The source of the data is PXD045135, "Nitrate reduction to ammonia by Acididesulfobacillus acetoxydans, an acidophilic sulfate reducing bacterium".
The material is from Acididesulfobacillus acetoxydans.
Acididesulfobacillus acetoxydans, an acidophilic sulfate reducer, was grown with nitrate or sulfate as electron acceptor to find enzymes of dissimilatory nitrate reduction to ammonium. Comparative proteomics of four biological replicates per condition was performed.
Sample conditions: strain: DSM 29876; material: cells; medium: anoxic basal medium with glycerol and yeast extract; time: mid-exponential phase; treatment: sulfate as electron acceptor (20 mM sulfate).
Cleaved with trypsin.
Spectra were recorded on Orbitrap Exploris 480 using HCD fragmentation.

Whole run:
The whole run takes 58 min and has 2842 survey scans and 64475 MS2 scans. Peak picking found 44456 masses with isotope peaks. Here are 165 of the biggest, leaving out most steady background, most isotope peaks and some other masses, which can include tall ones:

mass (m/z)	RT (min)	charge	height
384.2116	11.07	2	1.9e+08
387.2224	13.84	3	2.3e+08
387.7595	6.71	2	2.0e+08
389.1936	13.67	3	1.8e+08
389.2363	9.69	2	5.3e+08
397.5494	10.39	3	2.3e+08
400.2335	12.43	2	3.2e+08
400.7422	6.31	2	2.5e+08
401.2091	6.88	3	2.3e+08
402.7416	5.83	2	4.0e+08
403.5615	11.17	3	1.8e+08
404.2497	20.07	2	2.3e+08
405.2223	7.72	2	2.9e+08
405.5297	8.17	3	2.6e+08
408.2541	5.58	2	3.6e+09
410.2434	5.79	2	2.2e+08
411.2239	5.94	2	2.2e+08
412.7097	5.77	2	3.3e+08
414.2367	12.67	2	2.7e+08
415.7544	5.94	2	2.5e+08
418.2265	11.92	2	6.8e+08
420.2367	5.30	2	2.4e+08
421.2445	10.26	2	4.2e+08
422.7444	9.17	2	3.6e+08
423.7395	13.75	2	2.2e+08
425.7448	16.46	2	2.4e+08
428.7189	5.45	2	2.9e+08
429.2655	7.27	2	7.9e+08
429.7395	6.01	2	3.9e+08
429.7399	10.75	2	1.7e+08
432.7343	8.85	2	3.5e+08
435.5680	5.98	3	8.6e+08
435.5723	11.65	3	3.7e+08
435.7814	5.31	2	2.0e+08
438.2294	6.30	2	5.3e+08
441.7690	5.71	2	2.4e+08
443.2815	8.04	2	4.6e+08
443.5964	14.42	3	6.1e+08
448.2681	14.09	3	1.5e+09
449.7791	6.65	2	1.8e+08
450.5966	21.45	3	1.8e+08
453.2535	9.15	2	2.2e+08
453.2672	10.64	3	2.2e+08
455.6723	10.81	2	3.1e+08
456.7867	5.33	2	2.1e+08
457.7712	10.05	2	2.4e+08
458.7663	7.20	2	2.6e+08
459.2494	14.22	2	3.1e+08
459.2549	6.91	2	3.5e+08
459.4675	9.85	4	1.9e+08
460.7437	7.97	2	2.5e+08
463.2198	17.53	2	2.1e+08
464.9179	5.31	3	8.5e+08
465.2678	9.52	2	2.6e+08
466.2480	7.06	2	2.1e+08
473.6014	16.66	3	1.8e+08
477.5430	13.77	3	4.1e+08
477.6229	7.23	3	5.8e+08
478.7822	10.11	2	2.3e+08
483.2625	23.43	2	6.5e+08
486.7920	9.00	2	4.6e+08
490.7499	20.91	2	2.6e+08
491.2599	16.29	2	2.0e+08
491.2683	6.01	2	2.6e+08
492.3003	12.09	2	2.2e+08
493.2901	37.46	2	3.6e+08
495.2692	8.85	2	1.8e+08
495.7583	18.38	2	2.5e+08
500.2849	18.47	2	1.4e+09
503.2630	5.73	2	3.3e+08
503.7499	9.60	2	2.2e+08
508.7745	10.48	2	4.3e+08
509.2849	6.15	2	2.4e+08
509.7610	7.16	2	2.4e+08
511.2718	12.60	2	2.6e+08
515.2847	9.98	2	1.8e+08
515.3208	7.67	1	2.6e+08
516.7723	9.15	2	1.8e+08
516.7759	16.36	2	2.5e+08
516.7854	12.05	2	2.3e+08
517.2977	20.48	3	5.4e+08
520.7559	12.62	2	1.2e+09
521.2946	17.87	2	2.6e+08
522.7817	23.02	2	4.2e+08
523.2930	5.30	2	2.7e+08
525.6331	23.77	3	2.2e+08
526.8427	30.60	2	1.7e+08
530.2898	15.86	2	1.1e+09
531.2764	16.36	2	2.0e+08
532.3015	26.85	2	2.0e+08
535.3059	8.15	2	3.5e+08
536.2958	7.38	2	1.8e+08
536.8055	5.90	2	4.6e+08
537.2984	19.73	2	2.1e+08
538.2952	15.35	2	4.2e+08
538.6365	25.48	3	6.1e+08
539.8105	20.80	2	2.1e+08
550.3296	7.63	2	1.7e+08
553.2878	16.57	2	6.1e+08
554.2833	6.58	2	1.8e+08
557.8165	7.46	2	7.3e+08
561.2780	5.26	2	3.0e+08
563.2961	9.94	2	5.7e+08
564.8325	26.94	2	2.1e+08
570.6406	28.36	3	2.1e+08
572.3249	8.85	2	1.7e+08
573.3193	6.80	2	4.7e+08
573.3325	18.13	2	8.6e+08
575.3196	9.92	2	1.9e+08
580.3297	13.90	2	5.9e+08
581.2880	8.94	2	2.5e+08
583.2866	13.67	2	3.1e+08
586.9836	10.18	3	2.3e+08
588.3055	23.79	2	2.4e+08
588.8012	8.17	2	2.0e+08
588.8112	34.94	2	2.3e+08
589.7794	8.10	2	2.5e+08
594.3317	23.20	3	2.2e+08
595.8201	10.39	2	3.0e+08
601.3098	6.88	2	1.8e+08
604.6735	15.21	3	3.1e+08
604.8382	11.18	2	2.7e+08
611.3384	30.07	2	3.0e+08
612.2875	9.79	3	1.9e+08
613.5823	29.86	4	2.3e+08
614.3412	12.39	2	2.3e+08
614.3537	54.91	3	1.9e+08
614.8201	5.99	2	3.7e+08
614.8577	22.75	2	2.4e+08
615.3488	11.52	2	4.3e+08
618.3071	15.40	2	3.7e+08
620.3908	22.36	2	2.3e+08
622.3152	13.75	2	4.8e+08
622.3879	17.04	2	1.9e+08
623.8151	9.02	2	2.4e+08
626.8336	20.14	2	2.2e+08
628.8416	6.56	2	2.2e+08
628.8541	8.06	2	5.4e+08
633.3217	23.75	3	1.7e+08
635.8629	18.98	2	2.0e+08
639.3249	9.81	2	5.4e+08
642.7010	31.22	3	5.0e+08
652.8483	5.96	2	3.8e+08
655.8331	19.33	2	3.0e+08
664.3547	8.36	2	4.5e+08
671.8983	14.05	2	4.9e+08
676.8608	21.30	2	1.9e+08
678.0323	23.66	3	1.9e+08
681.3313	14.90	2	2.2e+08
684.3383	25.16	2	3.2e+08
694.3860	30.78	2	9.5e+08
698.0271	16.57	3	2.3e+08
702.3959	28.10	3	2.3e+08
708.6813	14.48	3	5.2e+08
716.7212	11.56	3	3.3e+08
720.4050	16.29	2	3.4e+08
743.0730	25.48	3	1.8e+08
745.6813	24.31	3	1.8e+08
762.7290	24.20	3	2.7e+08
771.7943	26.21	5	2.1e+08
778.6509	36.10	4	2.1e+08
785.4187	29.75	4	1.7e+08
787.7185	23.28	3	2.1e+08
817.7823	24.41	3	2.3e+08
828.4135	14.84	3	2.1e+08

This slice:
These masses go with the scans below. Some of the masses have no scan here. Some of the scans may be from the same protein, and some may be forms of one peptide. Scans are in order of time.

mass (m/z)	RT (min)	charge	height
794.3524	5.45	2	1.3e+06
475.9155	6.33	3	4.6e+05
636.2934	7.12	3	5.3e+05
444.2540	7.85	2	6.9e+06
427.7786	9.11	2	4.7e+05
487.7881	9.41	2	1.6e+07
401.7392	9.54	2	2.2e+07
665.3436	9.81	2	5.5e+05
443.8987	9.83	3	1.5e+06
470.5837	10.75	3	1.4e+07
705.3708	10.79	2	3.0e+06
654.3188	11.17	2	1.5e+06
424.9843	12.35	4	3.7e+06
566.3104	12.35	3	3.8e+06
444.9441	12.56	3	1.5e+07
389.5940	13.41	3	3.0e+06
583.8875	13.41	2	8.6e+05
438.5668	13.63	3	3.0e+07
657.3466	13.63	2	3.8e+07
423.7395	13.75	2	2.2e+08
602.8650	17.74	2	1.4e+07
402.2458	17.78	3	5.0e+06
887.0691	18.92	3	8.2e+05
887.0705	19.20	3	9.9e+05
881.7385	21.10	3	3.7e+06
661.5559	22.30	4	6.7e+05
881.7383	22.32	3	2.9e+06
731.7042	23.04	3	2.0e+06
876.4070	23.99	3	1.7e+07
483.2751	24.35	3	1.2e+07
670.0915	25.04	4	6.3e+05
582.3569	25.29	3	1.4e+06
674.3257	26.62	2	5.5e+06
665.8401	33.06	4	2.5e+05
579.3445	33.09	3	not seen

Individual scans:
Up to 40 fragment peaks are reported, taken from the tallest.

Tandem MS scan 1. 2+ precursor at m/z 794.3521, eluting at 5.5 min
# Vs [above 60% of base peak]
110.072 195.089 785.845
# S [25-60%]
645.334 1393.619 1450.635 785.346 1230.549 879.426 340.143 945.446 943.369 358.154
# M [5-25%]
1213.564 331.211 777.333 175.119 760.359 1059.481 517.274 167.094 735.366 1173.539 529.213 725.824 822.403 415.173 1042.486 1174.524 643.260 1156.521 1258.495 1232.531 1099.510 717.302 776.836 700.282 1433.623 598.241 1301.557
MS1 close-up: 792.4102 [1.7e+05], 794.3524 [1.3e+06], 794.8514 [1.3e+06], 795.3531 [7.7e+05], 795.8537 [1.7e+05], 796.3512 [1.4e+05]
First choice: HGYGNNGQDQGEGVR
Assignment confidence: confident, 99%
Matched peaks:
imm(H)	110.072
b2	195.089
parent-NH3++	785.845
y6	645.334
y13	1393.619
y14	1450.635
parent-H2O++	785.346
y12	1230.549
b3-H2O	340.143
y9	945.446
b9	943.369
b3	358.154
y3	331.211
y1	175.119
y7	760.359
y10	1059.481
y5	517.274
a2	167.094
y11	1173.539
b5	529.213
y14++	725.824
b4	415.173
b6	643.260
y14-NH3++	717.302
b7	700.282
y14-NH3	1433.623

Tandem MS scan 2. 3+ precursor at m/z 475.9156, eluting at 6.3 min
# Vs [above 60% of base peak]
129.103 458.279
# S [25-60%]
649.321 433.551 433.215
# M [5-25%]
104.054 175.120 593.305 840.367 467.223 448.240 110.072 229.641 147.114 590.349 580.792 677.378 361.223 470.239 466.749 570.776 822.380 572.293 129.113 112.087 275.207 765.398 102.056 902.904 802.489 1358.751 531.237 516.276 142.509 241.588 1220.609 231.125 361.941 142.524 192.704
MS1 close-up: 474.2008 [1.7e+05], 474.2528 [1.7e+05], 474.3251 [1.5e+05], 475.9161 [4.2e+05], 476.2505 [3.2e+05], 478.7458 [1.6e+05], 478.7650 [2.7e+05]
First choice: KHEH(ox)YEKPSVR
Assignment confidence: likely, 70%
Matched peaks:
y4	458.279
y10++	649.321
y10+++ isotope	433.551
y10+++	433.215
y1	175.120
b6	840.367
imm(H)	110.072
y4++	229.641
y9++	580.792
y3	361.223
parent-NH3+++	470.239
imm(R)	129.113
imm(R-NH3)	112.087
imm(E)	102.056
b4-NH3	531.237
y8++	516.276

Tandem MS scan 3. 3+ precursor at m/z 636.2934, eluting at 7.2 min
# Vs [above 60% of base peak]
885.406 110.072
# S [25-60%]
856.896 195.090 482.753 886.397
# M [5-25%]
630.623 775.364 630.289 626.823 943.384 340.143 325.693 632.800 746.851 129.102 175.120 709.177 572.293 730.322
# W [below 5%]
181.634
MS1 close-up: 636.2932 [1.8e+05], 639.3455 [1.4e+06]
Against scan 1, this peptide measures about 319.17 Da heavier. Shared peaks include scan 1's b2, b9 and y1. Moved by the same mass, divided by the ion's charge: scan 1's y14++ to 885.406 (y16++ here).
First choice: HGYGNNGQDQGEGVRYR
Assignment confidence: confident, 99%
Matched peaks:
y16++	885.406
imm(H)	110.072
y15++	856.896
b2	195.090
y8++	482.753
parent-NH3+++	630.623
y14++	775.364
parent-H2O+++	630.289
b9	943.384
b3-H2O	340.143
y5++	325.693
y11++	632.800
y13++	746.851
y1	175.120

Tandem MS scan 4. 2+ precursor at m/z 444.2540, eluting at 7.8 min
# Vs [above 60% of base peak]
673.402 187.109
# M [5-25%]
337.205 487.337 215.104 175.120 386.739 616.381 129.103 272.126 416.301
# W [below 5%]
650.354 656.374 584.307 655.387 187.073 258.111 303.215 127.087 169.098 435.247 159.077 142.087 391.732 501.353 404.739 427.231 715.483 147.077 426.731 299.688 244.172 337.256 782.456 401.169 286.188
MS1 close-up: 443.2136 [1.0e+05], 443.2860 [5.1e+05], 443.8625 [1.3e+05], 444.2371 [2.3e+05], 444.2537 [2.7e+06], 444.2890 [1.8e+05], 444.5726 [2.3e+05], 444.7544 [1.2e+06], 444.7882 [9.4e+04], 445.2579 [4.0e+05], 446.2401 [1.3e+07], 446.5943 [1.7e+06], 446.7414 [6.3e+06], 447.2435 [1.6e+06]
First choice: DVGEALKR
Assignment confidence: confident, 99%
Matched peaks:
y6	673.402
a2	187.109
y6++	337.205
y4	487.337
b2	215.104
y1	175.120
y7++	386.739
y5	616.381
b3	272.126
y3	416.301
y6-NH3	656.374
y6-H2O	655.387
GE internal	187.073
GEA internal	258.111
y2	303.215
parent-H2O++	435.247
GE-CO internal	159.077
y5-H2O++	299.688
y4++	244.172
b4	401.169
y2-NH3	286.188

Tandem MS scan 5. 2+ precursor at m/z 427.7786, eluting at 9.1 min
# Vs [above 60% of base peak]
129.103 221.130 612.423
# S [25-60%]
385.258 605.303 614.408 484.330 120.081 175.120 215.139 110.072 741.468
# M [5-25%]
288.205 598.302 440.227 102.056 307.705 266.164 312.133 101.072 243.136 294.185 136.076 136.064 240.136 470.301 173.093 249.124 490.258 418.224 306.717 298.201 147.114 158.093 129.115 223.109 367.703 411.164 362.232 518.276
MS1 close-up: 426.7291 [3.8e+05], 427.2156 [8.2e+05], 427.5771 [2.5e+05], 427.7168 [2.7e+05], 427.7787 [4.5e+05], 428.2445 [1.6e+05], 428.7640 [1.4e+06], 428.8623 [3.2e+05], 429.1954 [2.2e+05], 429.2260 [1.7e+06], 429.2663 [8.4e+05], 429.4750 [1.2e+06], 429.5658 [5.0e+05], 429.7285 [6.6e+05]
First choice: LEKVPLR
Assignment confidence: confident, 99%
Matched peaks:
y5	612.423
y3	385.258
y4	484.330
y1	175.120
a2	215.139
y6	741.468
y2	288.205
imm(E)	102.056
b2	243.136
b4	470.301
y5++	306.717
y5-NH3++	298.201
y1-NH3	158.093
imm(R)	129.115
y6-H2O++	362.232

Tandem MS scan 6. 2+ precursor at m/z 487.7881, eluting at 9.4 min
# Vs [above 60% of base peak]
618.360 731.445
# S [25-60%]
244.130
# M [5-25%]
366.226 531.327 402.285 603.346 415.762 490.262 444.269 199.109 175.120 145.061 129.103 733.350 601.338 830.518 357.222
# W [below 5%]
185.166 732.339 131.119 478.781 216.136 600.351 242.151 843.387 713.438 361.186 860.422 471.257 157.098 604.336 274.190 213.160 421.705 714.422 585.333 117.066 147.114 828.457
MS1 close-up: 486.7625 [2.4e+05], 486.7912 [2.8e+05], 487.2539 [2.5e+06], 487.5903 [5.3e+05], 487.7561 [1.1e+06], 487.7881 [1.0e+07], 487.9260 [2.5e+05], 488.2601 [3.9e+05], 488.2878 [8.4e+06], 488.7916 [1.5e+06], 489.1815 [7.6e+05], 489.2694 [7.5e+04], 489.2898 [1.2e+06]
First choice: SGVLSEVRK
Assignment confidence: confident, 99%
Matched peaks:
y5	618.360
y6	731.445
b3	244.130
y6++	366.226
y4	531.327
y3	402.285
y7++	415.762
y8++	444.269
b2	145.061
y1-H2O	129.103
y5-NH3	601.338
y7	830.518
y6-H2O++	357.222
VL-CO internal	185.166
parent-H2O++	478.781
a3	216.136
y5-H2O	600.351
y6-H2O	713.438
GV internal	157.098
VL internal	213.160
y6-NH3	714.422
a2	117.066
y1	147.114
b8	828.457

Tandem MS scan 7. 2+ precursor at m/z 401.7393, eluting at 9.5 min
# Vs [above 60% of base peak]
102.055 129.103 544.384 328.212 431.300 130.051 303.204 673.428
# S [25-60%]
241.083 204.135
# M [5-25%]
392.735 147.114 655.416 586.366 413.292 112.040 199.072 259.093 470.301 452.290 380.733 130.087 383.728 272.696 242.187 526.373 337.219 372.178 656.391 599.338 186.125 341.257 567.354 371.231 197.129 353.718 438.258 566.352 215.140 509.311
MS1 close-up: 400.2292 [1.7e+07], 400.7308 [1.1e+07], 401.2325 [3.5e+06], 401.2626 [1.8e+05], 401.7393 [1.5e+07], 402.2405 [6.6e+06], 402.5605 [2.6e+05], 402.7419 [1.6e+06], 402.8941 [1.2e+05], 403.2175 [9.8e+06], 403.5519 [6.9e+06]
First choice: (ac)-SEIKVGK
Assignment confidence: confident, 99%
Matched peaks:
a1	102.055
y1-H2O	129.103
y5	544.384
y6-H2O++	328.212
y4	431.300
b1	130.051
y3	303.204
y6	673.428
b2-H2O	241.083
y2	204.135
parent-H2O++	392.735
y1	147.114
y6-H2O	655.416
y4-H2O	413.292
b2	259.093
EIKV internal	470.301
y1-NH3	130.087
y5++	272.696
IK internal	242.187
y6++	337.219
b3	372.178
b5	599.338
y2-H2O	186.125
IKV internal	341.257
EIK internal	371.231

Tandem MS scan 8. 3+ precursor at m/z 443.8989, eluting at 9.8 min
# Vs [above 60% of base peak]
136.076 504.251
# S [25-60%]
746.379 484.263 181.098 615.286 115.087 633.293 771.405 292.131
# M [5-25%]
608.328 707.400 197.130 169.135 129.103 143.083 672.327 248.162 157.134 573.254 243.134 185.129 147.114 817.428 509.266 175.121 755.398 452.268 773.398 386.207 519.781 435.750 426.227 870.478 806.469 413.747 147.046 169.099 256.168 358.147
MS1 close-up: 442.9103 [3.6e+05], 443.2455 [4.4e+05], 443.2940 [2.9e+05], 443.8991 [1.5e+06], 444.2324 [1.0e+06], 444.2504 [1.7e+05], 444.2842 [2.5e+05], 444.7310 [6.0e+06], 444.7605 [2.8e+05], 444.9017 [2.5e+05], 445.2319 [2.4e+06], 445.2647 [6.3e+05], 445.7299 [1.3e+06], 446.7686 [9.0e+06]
First choice: YQAPVVVM(ox)HNR
Assignment confidence: confident, 99%
Matched peaks:
imm(Y)	136.076
y8++	484.263
y6	771.405
b2	292.131
y5-CH4SO	608.328
y6-CH4SO	707.400
y5	672.327
y4	573.254
y1	175.121
y8-CH4SO++	452.268
y6++	386.207
y9++	519.781
y3	426.227
y7	870.478
y7-CH4SO	806.469

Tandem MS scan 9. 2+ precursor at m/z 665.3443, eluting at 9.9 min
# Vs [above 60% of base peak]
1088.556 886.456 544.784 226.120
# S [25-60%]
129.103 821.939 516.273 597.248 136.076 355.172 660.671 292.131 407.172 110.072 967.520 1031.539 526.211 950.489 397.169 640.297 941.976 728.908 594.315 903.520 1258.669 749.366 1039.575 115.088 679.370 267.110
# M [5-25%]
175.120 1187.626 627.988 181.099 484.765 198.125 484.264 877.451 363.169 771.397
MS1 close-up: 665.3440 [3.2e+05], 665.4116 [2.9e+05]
The same neutral mass as scan 8, in a different charge state and at about the same time. Shared peaks include that scan's b2, y1, y6 and y8++.
First choice: YQAPVVVM(ox)HNR
Assignment confidence: probable, 90%
Matched peaks:
b8-H2O	886.456
imm(Y)	136.076
b2	292.131
imm(H)	110.072
y8	967.520
y8-NH3	950.489
y8-CH4SO	903.520
y1	175.120
y8++ isotope	484.765
y8++	484.264
b3	363.169
y6	771.397

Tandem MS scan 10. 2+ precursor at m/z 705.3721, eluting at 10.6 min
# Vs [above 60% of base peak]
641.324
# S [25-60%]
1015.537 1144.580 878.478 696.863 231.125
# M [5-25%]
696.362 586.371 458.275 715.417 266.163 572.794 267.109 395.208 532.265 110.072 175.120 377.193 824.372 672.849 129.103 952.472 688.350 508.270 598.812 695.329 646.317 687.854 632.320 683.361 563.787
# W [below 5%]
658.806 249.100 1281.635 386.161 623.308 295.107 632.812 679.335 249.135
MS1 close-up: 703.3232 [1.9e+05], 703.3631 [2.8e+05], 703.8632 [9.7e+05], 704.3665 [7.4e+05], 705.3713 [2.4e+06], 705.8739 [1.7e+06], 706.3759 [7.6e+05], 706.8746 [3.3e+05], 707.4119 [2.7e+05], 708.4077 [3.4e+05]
First choice: KHEHYEKPSVR
Assignment confidence: confident, 99%
Matched peaks:
y10++	641.324
y8	1015.537
y9	1144.580
y7	878.478
parent-NH3++	696.863
parent-H2O++	696.362
y5	586.371
y4	458.275
y6	715.417
b2	266.163
y9++	572.794
HE internal	267.109
b3	395.208
b4	532.265
imm(H)	110.072
y1	175.120
b3-H2O	377.193
b6	824.372
b7	952.472
y8++	508.270
b5	695.329
y10-H2O++	632.320
y9-H2O++	563.787
HE-H2O internal	249.100
y10	1281.635
y10-NH3++	632.812
b2-NH3	249.135

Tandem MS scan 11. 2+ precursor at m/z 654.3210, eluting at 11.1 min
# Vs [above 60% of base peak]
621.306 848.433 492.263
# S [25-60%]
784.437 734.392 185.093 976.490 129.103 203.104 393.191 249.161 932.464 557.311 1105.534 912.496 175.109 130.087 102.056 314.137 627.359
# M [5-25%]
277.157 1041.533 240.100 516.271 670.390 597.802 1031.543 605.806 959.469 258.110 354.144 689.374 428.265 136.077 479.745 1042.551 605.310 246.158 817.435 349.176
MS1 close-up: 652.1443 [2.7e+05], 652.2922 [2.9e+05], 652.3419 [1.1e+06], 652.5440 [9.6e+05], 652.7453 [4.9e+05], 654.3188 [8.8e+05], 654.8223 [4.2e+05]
First choice: TTEQNLEVM(ox)AR
Assignment confidence: confident, 99%
Matched peaks:
y5	621.306
y7	848.433
y4	492.263
y7-CH4SO	784.437
y6	734.392
b2-H2O	185.093
y8	976.490
b2	203.104
y3	393.191
y9	1105.534
y8-CH4SO	912.496
a2	175.109
imm(E)	102.056
b3-H2O	314.137
y9-CH4SO	1041.533
EQ-H2O internal	240.100
y6-CH4SO	670.390
y8-NH3	959.469
EQ internal	258.110
y4-CH4SO	428.265
y8-H2O++	479.745
y2	246.158

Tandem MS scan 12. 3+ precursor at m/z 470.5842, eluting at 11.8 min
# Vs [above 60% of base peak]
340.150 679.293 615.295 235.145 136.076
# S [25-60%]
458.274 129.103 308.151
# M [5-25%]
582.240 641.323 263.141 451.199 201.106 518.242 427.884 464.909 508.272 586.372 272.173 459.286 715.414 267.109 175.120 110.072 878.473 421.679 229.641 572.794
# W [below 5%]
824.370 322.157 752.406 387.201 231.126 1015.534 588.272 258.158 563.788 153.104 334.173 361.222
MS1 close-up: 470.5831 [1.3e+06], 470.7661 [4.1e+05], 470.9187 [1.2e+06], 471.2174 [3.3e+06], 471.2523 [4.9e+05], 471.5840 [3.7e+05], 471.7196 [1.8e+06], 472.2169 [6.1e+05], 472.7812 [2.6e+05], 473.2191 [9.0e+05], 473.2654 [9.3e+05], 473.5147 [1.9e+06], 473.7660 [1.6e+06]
The same neutral mass as scan 10, at another charge. The peaks in common include that scan's y4, y5, y6, y7, y8, y8++, y9++ and y10++.
First choice: KHEHYEKPSVR
Assignment confidence: confident, 99%
Matched peaks:
imm(Y)	136.076
y4	458.274
y10++	641.323
y10+++	427.884
parent-NH3+++	464.909
y8++	508.272
y5	586.372
y6	715.414
y1	175.120
imm(H)	110.072
y7	878.473
y4++	229.641
y9++	572.794
b6	824.370
y8	1015.534
y9-H2O++	563.788
y3	361.222

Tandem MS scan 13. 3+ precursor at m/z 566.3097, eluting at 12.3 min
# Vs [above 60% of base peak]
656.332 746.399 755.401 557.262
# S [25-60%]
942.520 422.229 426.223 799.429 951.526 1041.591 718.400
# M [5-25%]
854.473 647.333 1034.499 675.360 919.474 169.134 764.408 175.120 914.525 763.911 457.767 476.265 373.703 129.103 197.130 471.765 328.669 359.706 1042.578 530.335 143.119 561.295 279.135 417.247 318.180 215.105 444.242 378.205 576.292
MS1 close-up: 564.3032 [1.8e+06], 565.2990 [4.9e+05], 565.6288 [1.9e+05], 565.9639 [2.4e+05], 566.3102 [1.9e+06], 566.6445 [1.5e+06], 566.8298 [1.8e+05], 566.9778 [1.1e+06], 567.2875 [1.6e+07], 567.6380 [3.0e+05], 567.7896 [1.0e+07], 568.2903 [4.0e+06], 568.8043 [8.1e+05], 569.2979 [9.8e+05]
First choice: VAGRYQAPVVVMHNR
Assignment confidence: confident, 99%
Matched peaks:
y5	656.332
b7	746.399
y6	755.401
y4	557.262
b9	942.520
b8++	422.229
y3	426.223
y14++	799.429
y8	951.526
b10	1041.591
a7	718.400
y7	854.473
b6	675.360
PV-CO internal	169.134
y13++ isotope	764.408
y1	175.120
a9	914.525
y13++	763.911
y8++	476.265
b7++	373.703
PV internal	197.130
b9++	471.765
y5++	328.669
a2	143.119
y4++	279.135
y6++	378.205
Probable second peptide in the scan: VDGSNMIVNGK, 2+, precursor 567.29. Ions: b2 215.105, y3 318.180, y4 417.247, y5 530.335, y9 919.474, y10 1034.499

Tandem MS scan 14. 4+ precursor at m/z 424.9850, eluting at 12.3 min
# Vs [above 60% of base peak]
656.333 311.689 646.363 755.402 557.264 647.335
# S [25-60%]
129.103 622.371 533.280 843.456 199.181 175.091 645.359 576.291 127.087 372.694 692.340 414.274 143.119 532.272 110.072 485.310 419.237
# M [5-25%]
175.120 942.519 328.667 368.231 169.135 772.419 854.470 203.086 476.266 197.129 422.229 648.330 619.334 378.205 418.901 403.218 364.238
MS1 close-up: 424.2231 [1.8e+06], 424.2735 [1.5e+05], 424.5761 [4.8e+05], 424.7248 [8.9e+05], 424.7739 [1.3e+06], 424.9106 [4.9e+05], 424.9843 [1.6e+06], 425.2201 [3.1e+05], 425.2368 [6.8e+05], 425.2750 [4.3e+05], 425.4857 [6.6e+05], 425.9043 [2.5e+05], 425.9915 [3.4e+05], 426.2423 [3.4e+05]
The same neutral mass as scan 13, at another charge and at about the same time. The peaks in common include scan 13's y1, y4, y5, y5++, y6, y6++, y7 and y8++.
First choice: VAGRYQAPVVVMHNR
Assignment confidence: confident, 99%
Matched peaks:
y5	656.333
y6	755.402
y4	557.264
b8	843.456
a2	143.119
imm(H)	110.072
y1	175.120
b9	942.519
y5++	328.667
y7	854.470
y8++	476.266
b8++	422.229
y6++	378.205

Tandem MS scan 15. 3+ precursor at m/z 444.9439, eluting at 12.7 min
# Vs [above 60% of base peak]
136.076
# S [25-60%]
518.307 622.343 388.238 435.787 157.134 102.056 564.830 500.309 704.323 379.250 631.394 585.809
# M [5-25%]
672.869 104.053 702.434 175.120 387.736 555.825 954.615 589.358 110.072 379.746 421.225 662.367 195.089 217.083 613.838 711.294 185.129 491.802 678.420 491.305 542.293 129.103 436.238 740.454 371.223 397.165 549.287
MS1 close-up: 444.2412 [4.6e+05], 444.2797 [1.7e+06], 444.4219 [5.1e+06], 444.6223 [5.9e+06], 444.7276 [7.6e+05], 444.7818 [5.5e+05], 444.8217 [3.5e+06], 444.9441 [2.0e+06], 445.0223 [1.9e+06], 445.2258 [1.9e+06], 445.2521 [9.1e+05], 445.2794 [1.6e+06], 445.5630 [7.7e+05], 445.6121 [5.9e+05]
First choice: ALGHPILLGASRK
Assignment confidence: probable, 90%
Matched peaks:
y5	518.307
a2	157.134
y6	631.394
b7	702.434
y9	954.615
imm(H)	110.072
b2	185.129
y1-H2O	129.103

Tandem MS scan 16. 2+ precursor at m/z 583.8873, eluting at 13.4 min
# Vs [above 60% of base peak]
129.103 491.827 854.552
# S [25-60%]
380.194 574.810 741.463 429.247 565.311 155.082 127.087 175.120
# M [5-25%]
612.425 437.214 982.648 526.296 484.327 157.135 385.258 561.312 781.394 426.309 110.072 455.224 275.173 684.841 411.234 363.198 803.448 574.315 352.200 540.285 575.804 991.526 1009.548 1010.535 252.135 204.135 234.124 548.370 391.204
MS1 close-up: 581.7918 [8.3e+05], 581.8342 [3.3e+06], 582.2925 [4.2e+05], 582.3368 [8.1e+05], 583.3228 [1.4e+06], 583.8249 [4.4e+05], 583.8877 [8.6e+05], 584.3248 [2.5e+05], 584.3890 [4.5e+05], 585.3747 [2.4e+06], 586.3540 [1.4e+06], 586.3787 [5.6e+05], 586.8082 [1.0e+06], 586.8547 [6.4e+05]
Relative to scan 5, the neutral mass is about 312.22 Da heavier. Shared peaks include that scan's y1, y3, y4, y5 and y6.
First choice: AIKLEKVPLR
Assignment confidence: confident, 99%
Matched peaks:
y8++	491.827
y7	854.552
y6	741.463
y1	175.120
y5	612.425
y8	982.648
y4	484.327
a2	157.135
y3	385.258
b4	426.309
y9++	548.370

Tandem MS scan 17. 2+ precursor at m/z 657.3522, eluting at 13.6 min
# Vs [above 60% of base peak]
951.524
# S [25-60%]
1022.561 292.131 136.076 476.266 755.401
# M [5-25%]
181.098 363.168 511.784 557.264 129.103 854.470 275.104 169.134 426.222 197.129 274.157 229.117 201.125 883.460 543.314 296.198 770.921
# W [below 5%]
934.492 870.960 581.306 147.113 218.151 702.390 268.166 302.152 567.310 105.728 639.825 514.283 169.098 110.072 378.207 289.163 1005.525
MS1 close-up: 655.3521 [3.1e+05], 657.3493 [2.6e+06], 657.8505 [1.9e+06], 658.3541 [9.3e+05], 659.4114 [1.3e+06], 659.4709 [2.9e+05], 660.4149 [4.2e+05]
Compared with scan 9, the neutral mass is about 15.98 Da lighter. Shared peaks include that scan's b2 and b3. Shifted by that mass, divided by the ion's charge: scan 9's y6 to 755.401, y8 to 951.524, y8++ to 476.266.
First choice: YQAPVVVMHNR
Assignment confidence: probable, 90%
Matched peaks:
y8	951.524
y9	1022.561
b2	292.131
imm(Y)	136.076
y8++	476.266
y6	755.401
b3	363.168
y9++	511.784
y4	557.264
y7	854.470
b2-NH3	275.104
PV-CO internal	169.134
y3	426.222
PV internal	197.129
PVV internal	296.198
y8-NH3	934.492
APV internal	268.166
AP internal	169.098
imm(H)	110.072
y6++	378.207
y2	289.163

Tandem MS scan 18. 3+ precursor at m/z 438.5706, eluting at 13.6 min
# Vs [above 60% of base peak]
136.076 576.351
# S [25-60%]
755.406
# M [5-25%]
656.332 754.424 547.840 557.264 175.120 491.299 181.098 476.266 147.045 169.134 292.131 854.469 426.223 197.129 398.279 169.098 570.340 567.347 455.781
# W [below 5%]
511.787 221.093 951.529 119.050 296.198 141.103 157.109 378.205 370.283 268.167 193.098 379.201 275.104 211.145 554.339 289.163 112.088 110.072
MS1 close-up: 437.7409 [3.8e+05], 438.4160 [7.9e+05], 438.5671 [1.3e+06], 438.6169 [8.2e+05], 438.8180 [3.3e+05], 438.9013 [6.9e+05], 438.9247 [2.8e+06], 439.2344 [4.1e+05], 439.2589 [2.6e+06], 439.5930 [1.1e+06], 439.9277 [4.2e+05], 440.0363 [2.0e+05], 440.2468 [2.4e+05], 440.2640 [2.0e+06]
The same neutral mass as scan 17, at another charge and at about the same time. The peaks in common include scan 17's y3, y4, y6, y6++, y7, y8, y8++ and y9++.
First choice: YQAPVVVMHNR
Assignment confidence: probable, 90%
Matched peaks:
imm(Y)	136.076
y6	755.406
y5	656.332
y4	557.264
y1	175.120
y8++	476.266
PV-CO internal	169.134
b2	292.131
y7	854.469
y3	426.223
PV internal	197.129
AP internal	169.098
y9++	511.787
y8	951.529
PVV internal	296.198
AP-CO internal	141.103
y1-H2O	157.109
y6++	378.205
APV internal	268.167
b2-NH3	275.104
y2	289.163
imm(R-NH3)	112.088
imm(H)	110.072

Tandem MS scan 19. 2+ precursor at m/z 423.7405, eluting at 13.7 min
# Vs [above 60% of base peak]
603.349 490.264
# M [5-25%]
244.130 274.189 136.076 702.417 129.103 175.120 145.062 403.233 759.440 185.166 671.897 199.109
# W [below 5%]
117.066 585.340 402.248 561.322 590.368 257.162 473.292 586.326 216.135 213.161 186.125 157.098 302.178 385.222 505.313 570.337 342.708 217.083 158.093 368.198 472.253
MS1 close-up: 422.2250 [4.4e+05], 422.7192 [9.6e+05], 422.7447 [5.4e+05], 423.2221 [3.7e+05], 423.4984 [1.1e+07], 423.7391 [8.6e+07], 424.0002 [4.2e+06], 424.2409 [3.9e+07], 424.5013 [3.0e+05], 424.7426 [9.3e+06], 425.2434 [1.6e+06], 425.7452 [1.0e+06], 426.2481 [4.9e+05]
Compared with scan 6, this peptide measures about 128.10 Da lighter. Shared peaks include scan 6's b2 and b3. Moved by the same mass, divided by the ion's charge: that scan's y3 to 274.189 (y2 here), y4 to 403.233 (y3 here), y5 to 490.264 (y4 here), y6 to 603.349 (y5 here), y6++ to 302.178 (y5++ here).
First choice: SGVLSEVR
Assignment confidence: confident, 99%
Matched peaks:
y5	603.349
y4	490.264
b3	244.130
y2	274.189
y6	702.417
GV-CO internal	129.103
y1	175.120
b2	145.062
y3	403.233
y7	759.440
VL-CO internal	185.166
a2	117.066
y5-H2O	585.340
y2-NH3	257.162
y5-NH3	586.326
a3	216.135
VL internal	213.161
GV internal	157.098
y5++	302.178
y3-H2O	385.222
y6-H2O++	342.708
SE internal	217.083
y1-NH3	158.093
y4-H2O	472.253

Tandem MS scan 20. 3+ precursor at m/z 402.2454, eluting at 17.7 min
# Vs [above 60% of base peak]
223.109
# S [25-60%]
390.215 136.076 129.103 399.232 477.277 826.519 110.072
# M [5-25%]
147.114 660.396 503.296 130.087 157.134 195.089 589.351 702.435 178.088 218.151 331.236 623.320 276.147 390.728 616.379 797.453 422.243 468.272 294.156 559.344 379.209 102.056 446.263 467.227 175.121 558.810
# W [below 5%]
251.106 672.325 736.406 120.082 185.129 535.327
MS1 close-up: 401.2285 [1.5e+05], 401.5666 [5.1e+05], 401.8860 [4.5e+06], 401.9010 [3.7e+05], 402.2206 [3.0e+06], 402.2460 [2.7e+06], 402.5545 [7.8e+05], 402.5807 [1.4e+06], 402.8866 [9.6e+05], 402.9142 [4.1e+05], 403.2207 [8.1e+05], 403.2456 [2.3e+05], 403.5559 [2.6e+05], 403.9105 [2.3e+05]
Against scan 15, the neutral mass is about 128.10 Da lighter. The peaks in common include scan 15's b2 and b7. Moved by the same mass: that scan's y5 to 390.215 (y4 here), y6 to 503.296 (y5 here), y9 to 826.519 (y8 here).
First choice: ALGHPILLGASR
Assignment confidence: confident, 99%
Matched peaks:
y4	390.215
y8	826.519
imm(H)	110.072
y5	503.296
a2	157.134
b6	589.351
b7	702.435
y6	616.379
b4	379.209
y1	175.121
b2	185.129

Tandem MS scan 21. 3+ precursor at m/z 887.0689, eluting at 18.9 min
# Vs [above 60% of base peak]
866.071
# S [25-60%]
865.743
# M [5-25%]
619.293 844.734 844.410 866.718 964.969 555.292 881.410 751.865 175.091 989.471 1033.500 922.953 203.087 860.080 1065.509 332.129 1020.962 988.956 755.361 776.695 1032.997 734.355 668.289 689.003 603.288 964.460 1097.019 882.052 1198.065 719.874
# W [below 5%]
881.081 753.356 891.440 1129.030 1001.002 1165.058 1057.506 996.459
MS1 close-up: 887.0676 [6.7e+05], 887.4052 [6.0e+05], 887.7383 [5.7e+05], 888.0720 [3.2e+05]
First choice: AMEAGAHM(ox)INDQWGLQRDPEM(ox)AR
Assignment confidence: probable, 90%
Matched peaks:
parent-CH4SO+++ isotope	866.071
parent-CH4SO+++	865.743
y5	619.293
y5-CH4SO	555.292
parent-NH3+++	881.410
y12++	751.865
a2	175.091
y15++	922.953
b2	203.087
b3	332.129
b18++	1020.962
y20+++	776.695
b7	668.289
y12-CH4SO++	719.874
parent-H2O+++	881.081
y19++	1129.030
y16++	996.459

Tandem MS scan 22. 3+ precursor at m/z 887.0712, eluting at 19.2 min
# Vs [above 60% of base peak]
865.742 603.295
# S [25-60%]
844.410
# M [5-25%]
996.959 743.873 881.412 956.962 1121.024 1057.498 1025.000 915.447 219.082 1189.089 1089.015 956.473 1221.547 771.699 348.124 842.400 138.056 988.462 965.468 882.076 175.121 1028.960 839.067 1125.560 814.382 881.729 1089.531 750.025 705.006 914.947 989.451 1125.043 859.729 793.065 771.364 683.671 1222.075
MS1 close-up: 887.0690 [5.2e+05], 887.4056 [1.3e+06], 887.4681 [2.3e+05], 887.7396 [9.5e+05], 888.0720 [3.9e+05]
First choice: AM(ox)EAGAHM(ox)INDQWGLQRDPEMAR
Assignment confidence: probable, 90%
Matched peaks:
parent-CH4SO+++	865.742
y5	603.295
y12++	743.873
y19++	1121.024
y15++ isotope	915.447
b2	219.082
y20+++ isotope	771.699
b3	348.124
y16++	988.462
y1	175.121
b18++	1028.960
y21+++	814.382
y15++	914.947
y20+++	771.364

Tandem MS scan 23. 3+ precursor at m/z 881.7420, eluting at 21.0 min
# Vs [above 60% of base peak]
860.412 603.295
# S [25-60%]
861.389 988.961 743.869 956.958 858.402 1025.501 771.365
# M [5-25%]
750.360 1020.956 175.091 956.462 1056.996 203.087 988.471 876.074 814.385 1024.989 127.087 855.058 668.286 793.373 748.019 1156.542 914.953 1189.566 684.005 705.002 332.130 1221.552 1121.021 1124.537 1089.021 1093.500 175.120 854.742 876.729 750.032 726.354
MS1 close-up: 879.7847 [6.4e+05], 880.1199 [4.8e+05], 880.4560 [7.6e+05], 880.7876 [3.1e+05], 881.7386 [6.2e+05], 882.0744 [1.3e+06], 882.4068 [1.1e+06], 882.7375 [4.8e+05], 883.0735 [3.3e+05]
Relative to scan 21, this peptide measures about 15.98 Da lighter. Recurring here: that scan's b2, b3, b7 and b18++. Moved by the same mass, divided by the ion's charge: scan 21's y12++ to 743.869, y15++ to 914.953, y16++ to 988.471, y19++ to 1121.021, y20+++ to 771.365.
First choice: AMEAGAHM(ox)INDQWGLQRDPEMAR
Assignment confidence: probable, 90%
Matched peaks:
y5	603.295
y12++	743.869
y16-CH4SO++ isotope	956.958
y14++	858.402
y20+++	771.365
b18++	1020.956
a2	175.091
y16-CH4SO++	956.462
y17++	1056.996
b2	203.087
y16++	988.471
parent-NH3+++	876.074
y17-CH4SO++	1024.989
b7	668.286
y20++	1156.542
y15++	914.953
b3	332.130
y19++	1121.021
y20-CH4SO++	1124.537
y19-CH4SO++	1089.021
y1	175.120

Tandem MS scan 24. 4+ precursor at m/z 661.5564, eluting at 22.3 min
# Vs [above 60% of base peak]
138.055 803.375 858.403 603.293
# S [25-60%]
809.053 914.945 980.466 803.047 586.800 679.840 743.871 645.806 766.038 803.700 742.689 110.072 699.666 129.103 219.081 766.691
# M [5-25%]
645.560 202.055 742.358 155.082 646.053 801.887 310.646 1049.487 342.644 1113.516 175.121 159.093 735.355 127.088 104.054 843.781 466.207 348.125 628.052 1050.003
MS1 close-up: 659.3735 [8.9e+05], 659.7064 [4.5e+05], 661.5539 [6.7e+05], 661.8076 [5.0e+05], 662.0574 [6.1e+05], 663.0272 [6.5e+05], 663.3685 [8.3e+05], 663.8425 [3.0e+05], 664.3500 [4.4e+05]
The same neutral mass as scan 23, in a different charge state. A modification may sit on another residue here, which would move the fragments between the two sites. Shared peaks include scan 23's y1, y5, y12++, y14++ and y15++.
First choice: AM(ox)EAGAHMINDQWGLQRDPEMAR
Assignment confidence: confident, 99%
Matched peaks:
y14++	858.403
y5	603.293
y21+++	809.053
y15++	914.945
y16++	980.466
y10++	586.800
y11++	679.840
y12++	743.871
parent-CH4SO++++ isotope	645.806
y20+++	766.038
y19+++ isotope	742.689
imm(H)	110.072
y17+++	699.666
b2	219.081
parent-CH4SO++++	645.560
y19+++	742.358
b2-CH4SO	155.082
parent-CH4SO++++ 2nd isotope	646.053
b7++	342.644
y1	175.121
imm(W)	159.093
y12-NH3++	735.355
imm(M)	104.054
b3	348.125

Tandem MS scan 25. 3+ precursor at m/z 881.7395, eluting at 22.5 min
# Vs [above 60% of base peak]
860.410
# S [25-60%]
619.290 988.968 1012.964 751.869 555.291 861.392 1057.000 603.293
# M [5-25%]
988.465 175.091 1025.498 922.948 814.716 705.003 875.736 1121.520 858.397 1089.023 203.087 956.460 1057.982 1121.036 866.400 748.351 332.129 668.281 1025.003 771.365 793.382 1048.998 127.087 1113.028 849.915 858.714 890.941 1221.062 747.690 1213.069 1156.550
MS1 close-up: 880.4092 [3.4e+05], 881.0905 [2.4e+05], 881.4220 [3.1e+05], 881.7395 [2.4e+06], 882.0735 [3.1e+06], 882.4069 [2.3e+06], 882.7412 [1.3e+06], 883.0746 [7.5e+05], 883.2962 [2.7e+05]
Same precursor as scan 23. A modification may sit on another residue here, which would move the fragments between the two sites. The peaks in common include that scan's b2, b3, b7, y16++, y17++, y19++, y20++ and y20+++.
First choice: AMEAGAHMINDQWGLQRDPEM(ox)AR
Assignment confidence: probable, 90%
Matched peaks:
parent-CH4SO+++	860.410
y5	619.290
y16++ isotope	988.968
b18++	1012.964
y12++	751.869
y5-CH4SO	555.291
y17++	1057.000
y16++	988.465
a2	175.091
y17-CH4SO++ isotope	1025.498
y15++	922.948
parent-H2O+++	875.736
y19-CH4SO++	1089.023
b2	203.087
y19++	1121.036
y14++	866.400
b3	332.129
b7	668.281
y17-CH4SO++	1025.003
y20+++	771.365
y15-CH4SO++	890.941
y21++	1221.062
y20++	1156.550

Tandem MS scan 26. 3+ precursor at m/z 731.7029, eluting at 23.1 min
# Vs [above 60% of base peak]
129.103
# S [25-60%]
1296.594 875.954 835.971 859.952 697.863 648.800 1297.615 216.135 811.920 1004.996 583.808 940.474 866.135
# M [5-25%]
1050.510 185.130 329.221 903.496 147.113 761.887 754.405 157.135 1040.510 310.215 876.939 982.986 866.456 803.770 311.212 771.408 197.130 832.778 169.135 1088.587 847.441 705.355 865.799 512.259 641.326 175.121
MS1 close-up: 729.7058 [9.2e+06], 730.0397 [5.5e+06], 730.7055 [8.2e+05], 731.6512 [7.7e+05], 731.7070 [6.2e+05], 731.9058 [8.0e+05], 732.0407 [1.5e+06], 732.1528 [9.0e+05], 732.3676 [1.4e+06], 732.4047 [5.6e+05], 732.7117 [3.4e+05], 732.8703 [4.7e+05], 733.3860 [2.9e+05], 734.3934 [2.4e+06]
First choice: LAEEGADILDIGGESTRPGHR
Assignment confidence: confident, 99%
Matched peaks:
y17++	875.954
y13++	697.863
y15++	811.920
y19++	1004.996
y11++	583.808
y18++	940.474
b2	185.130
y14++	754.405
a2	157.135
y20++	1040.510
y16++	847.441
y12++	641.326
y1	175.121

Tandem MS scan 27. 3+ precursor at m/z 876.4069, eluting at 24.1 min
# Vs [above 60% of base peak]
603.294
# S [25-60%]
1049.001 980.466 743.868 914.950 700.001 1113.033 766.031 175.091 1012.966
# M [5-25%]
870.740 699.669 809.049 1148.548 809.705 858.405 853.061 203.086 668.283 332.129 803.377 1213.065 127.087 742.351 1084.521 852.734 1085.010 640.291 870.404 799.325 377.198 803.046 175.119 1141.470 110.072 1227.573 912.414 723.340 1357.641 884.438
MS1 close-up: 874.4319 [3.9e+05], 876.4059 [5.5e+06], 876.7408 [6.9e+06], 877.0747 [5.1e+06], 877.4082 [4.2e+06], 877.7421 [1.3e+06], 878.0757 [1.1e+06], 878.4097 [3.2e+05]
Compared with scan 24, this peptide measures about 16.00 Da lighter. The peaks in common include scan 24's y1, y5, y12++, y14++, y15++, y16++, y20+++ and y21+++. Moved by the same mass: scan 24's b2 to 203.086, b3 to 332.129.
First choice: AMEAGAHMINDQWGLQRDPEMAR
Assignment confidence: confident, 99%
Matched peaks:
y5	603.294
y17++	1049.001
y16++	980.466
y12++	743.868
y15++	914.950
y19++	1113.033
y20+++	766.031
a2	175.091
b18++	1012.966
parent-NH3+++	870.740
y21+++	809.049
y20++	1148.548
y14++	858.405
b2	203.086
b7	668.283
b3	332.129
y21++	1213.065
y18++	1084.521
a7	640.291
parent-H2O+++	870.404
b8	799.325
y3	377.198
y1	175.119
b11	1141.470
imm(H)	110.072
b9	912.414

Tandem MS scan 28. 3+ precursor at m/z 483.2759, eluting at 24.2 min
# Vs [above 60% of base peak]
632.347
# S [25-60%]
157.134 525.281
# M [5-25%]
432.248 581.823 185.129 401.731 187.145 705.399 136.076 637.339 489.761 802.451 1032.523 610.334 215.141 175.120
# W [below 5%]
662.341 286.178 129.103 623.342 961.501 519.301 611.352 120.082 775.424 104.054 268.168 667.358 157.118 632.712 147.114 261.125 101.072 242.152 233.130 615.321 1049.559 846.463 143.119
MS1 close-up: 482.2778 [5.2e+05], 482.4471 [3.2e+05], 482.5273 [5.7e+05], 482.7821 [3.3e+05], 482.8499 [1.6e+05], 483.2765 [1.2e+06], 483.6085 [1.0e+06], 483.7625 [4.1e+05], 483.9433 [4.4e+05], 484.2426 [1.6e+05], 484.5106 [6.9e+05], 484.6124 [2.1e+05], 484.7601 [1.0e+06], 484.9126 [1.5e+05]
First choice: AITLADAIYRGQR
Assignment confidence: confident, 99%
Matched peaks:
y11++	632.347
a2	157.134
y9++	525.281
y7++	432.248
y10++	581.823
b2	185.129
IT-CO internal	187.145
imm(Y)	136.076
y8++	489.761
y9-NH3	1032.523
IT internal	215.141
y1	175.120
y5-NH3	662.341
b3	286.178
y11-H2O++	623.342
y6-NH3	775.424
b3-H2O	268.168
imm(Q)	101.072
y9	1049.559
y7-NH3	846.463

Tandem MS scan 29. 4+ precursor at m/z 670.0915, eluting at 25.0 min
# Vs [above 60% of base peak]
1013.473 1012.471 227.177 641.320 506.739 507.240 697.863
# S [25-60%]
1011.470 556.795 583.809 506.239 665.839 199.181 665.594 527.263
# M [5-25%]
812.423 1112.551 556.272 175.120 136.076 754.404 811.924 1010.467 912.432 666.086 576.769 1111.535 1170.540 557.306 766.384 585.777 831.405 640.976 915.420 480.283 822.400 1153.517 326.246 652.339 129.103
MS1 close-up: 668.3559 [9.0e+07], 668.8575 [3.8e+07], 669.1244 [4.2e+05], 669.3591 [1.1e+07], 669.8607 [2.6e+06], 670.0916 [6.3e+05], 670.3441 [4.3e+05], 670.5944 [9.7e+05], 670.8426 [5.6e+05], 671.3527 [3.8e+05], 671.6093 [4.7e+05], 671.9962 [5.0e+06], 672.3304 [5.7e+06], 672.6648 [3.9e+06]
Compared with scan 26, this peptide measures about 484.25 Da heavier. Shared peaks include that scan's y1, y11++, y12++, y13++, y14++ and y15++.
First choice: QAERLAEEGADILDIGGESTRPGHR
Assignment confidence: probable, 90%
Matched peaks:
y12++	641.320
y13++	697.863
y11++	583.809
parent-NH3++++	665.839
parent-H2O++++	665.594
y10++	527.263
y15++ isotope	812.423
y1	175.120
y14++	754.404
y15++	811.924
parent-NH3++++ isotope	666.086
b11-H2O++	576.769
b11	1170.540
b11++	585.777
b11-NH3	1153.517
b6-NH3	652.339

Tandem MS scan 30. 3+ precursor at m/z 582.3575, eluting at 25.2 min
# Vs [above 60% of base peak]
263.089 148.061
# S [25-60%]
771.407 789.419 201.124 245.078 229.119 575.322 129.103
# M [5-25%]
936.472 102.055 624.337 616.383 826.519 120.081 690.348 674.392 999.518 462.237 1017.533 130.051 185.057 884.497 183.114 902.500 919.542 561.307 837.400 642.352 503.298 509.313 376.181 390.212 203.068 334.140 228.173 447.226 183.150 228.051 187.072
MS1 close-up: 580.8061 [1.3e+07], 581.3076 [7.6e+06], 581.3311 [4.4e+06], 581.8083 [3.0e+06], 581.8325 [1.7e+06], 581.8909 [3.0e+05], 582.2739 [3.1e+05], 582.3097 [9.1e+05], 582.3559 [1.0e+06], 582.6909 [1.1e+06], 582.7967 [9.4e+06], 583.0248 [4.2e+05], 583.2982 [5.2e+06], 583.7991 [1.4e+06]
Relative to scan 20, this peptide measures about 540.34 Da heavier. Recurring here: scan 20's y4, y5, y6 and y8. Moved by the same mass: that scan's b4 to 919.542 (b9 here).
First choice: LGELKALGHPILLGASR
Assignment confidence: probable, 90%
Matched peaks:
imm(E)	102.055
y6	616.383
y8	826.519
b9	919.542
y5	503.298
y4	390.212

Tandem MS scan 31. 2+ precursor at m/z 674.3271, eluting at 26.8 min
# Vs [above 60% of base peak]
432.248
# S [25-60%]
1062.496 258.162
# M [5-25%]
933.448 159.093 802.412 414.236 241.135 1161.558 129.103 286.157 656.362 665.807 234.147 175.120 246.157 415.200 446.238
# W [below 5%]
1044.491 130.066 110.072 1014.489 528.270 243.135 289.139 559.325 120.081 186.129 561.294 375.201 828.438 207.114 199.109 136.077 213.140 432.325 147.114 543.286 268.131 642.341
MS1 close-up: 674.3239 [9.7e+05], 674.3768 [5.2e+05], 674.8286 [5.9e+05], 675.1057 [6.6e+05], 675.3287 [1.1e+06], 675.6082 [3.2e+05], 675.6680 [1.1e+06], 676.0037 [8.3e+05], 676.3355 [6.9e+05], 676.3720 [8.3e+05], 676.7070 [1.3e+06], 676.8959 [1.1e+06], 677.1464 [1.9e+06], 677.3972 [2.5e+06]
First choice: WVEMENLAEAR
Assignment confidence: confident, 99%
Matched peaks:
y9	1062.496
a2	258.162
y8	933.448
imm(W)	159.093
y7	802.412
y10	1161.558
b2	286.157
parent-NH3++	665.807
y1	175.120
y2	246.157
b3	415.200
y4	446.238
y9-H2O	1044.491
y5	559.325
y3	375.201

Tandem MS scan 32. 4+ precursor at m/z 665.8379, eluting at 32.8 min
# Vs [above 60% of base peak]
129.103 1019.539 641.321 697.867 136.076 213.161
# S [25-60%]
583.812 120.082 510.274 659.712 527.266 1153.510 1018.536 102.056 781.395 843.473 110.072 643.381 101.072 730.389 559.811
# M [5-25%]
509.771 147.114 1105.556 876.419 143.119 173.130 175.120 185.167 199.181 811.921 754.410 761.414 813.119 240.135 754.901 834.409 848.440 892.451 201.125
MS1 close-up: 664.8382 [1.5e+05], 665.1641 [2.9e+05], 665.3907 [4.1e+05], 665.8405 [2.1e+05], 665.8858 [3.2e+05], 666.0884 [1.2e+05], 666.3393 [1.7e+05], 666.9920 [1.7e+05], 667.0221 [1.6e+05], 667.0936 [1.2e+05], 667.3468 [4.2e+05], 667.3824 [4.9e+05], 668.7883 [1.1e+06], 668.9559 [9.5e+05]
Relative to scan 29, the neutral mass is about 17.01 Da lighter. Recurring here: scan 29's y1, y10++, y11++, y12++, y13++, y14++ and y15++. Shifted by that mass: scan 29's b11 to 1153.510.
First choice: (pyro)-QAERLAEEGADILDIGGESTRPGHR
Assignment confidence: probable, 90%
Matched peaks:
y12++	641.321
y13++	697.867
y11++	583.812
y10++	527.266
b11	1153.510
imm(E)	102.056
b7	781.395
imm(H)	110.072
imm(Q)	101.072
y1	175.120
y15++	811.921
y14++	754.410

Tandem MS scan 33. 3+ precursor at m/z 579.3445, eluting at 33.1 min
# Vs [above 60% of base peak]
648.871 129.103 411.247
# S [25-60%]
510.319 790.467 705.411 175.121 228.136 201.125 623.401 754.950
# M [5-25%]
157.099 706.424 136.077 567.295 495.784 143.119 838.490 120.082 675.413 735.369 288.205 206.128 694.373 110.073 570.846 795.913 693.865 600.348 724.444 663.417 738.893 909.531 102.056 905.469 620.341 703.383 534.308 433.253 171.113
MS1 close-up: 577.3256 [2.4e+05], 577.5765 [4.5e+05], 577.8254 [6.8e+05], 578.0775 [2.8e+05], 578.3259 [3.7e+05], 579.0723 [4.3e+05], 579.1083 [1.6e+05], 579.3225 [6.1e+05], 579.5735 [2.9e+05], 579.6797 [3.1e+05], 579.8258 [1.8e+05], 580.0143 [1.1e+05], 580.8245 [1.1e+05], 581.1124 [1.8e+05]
First choice: GVAVLPAVLDDRLEIR
Assignment confidence: probable, 90%
Matched peaks:
y11++	648.871
a2	129.103
y14++	790.467
y12++	705.411
y1	175.121
b3	228.136
y13++	754.950
b2	157.099
VA-CO internal	143.119
y2	288.205
y10++	600.348
imm(E)	102.056
VA internal	171.113

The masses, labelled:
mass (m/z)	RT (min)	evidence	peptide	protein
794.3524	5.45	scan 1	HGYGNNGQDQGEGVR	gatD
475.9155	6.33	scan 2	KHEH(ox)YEKPSVR (uncertain)	rpsU, if the peptide is right
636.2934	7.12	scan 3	HGYGNNGQDQGEGVRYR	gatD
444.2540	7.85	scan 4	DVGEALKR	Dihydropteroate synthase (A0A8S0Y1S9)
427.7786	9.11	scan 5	LEKVPLR	Dihydropteroate synthase (A0A8S0Y1S9)
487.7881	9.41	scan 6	SGVLSEVRK	rpsU
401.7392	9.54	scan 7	(ac)-SEIKVGK	rpsU
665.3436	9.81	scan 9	YQAPVVVM(ox)HNR	Dihydropteroate synthase (A0A8S0Y1S9)
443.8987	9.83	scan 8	YQAPVVVM(ox)HNR	Dihydropteroate synthase (A0A8S0Y1S9)
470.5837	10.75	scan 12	KHEHYEKPSVR	rpsU
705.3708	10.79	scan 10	KHEHYEKPSVR	rpsU
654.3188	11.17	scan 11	TTEQNLEVM(ox)AR	Dihydropteroate synthase (A0A8S0Y1S9)
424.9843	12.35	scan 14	VAGRYQAPVVVMHNR	Dihydropteroate synthase (A0A8S0Y1S9)
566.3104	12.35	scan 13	VAGRYQAPVVVMHNR	Dihydropteroate synthase (A0A8S0Y1S9)
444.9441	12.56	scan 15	ALGHPILLGASRK	Dihydropteroate synthase (A0A8S0Y1S9)
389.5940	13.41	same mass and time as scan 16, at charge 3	AIKLEKVPLR	Dihydropteroate synthase (A0A8S0Y1S9)
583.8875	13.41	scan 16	AIKLEKVPLR	Dihydropteroate synthase (A0A8S0Y1S9)
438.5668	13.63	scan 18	YQAPVVVMHNR	Dihydropteroate synthase (A0A8S0Y1S9)
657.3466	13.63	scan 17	YQAPVVVMHNR	Dihydropteroate synthase (A0A8S0Y1S9)
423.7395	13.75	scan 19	SGVLSEVR	rpsU
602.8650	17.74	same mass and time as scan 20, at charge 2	ALGHPILLGASR	Dihydropteroate synthase (A0A8S0Y1S9)
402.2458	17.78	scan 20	ALGHPILLGASR	Dihydropteroate synthase (A0A8S0Y1S9)
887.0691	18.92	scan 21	AMEAGAHM(ox)INDQWGLQRDPEM(ox)AR	Dihydropteroate synthase (A0A8S0Y1S9)
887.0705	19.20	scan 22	AM(ox)EAGAHM(ox)INDQWGLQRDPEMAR	Dihydropteroate synthase (A0A8S0Y1S9)
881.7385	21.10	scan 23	AMEAGAHM(ox)INDQWGLQRDPEMAR	Dihydropteroate synthase (A0A8S0Y1S9)
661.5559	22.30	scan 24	AM(ox)EAGAHMINDQWGLQRDPEMAR	Dihydropteroate synthase (A0A8S0Y1S9)
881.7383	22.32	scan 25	AMEAGAHMINDQWGLQRDPEM(ox)AR	Dihydropteroate synthase (A0A8S0Y1S9)
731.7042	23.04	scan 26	LAEEGADILDIGGESTRPGHR	Dihydropteroate synthase (A0A8S0Y1S9)
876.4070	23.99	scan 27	AMEAGAHMINDQWGLQRDPEMAR	Dihydropteroate synthase (A0A8S0Y1S9)
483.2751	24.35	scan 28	AITLADAIYRGQR	Dihydropteroate synthase (A0A8S0Y1S9)
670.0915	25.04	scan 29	QAERLAEEGADILDIGGESTRPGHR	Dihydropteroate synthase (A0A8S0Y1S9)
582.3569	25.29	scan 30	LGELKALGHPILLGASR	Dihydropteroate synthase (A0A8S0Y1S9)
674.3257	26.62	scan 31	WVEMENLAEAR	Dihydropteroate synthase (A0A8S0Y1S9)
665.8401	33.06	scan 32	(pyro)-QAERLAEEGADILDIGGESTRPGHR	Dihydropteroate synthase (A0A8S0Y1S9)
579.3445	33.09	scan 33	GVAVLPAVLDDRLEIR	gatD

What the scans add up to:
- Scans 1, 3 and 33: 3 peptides of Lipid II isoglutaminyl synthase (glutamine-hydrolyzing) subunit GatD (gatD, A0A8S0WMP7). These scans cover residues 228-244 and 275-290 of its 301 residues.
- Scans 4, 5, 8, 9, 11, 13, 14, 15, 16, 17, 18, 20, 21, 22, 23, 24, 25, 26, 27, 28, 29, 30, 31 and 32: 14 peptides of Dihydropteroate synthase (DEACI_0549, A0A8S0Y1S9). These scans cover residues 8-18, 42-51, 108-115, 169-193, 232-269, 313-341 and 385-397 of its 404 residues.
- Scans 6, 7, 10, 12 and 19: 4 peptides of Small ribosomal subunit protein bS21 (rpsU, A0A8S0W5U5). These scans cover residues 2-8 and 26-44 of its 58 residues. Scan 2 may belong here too.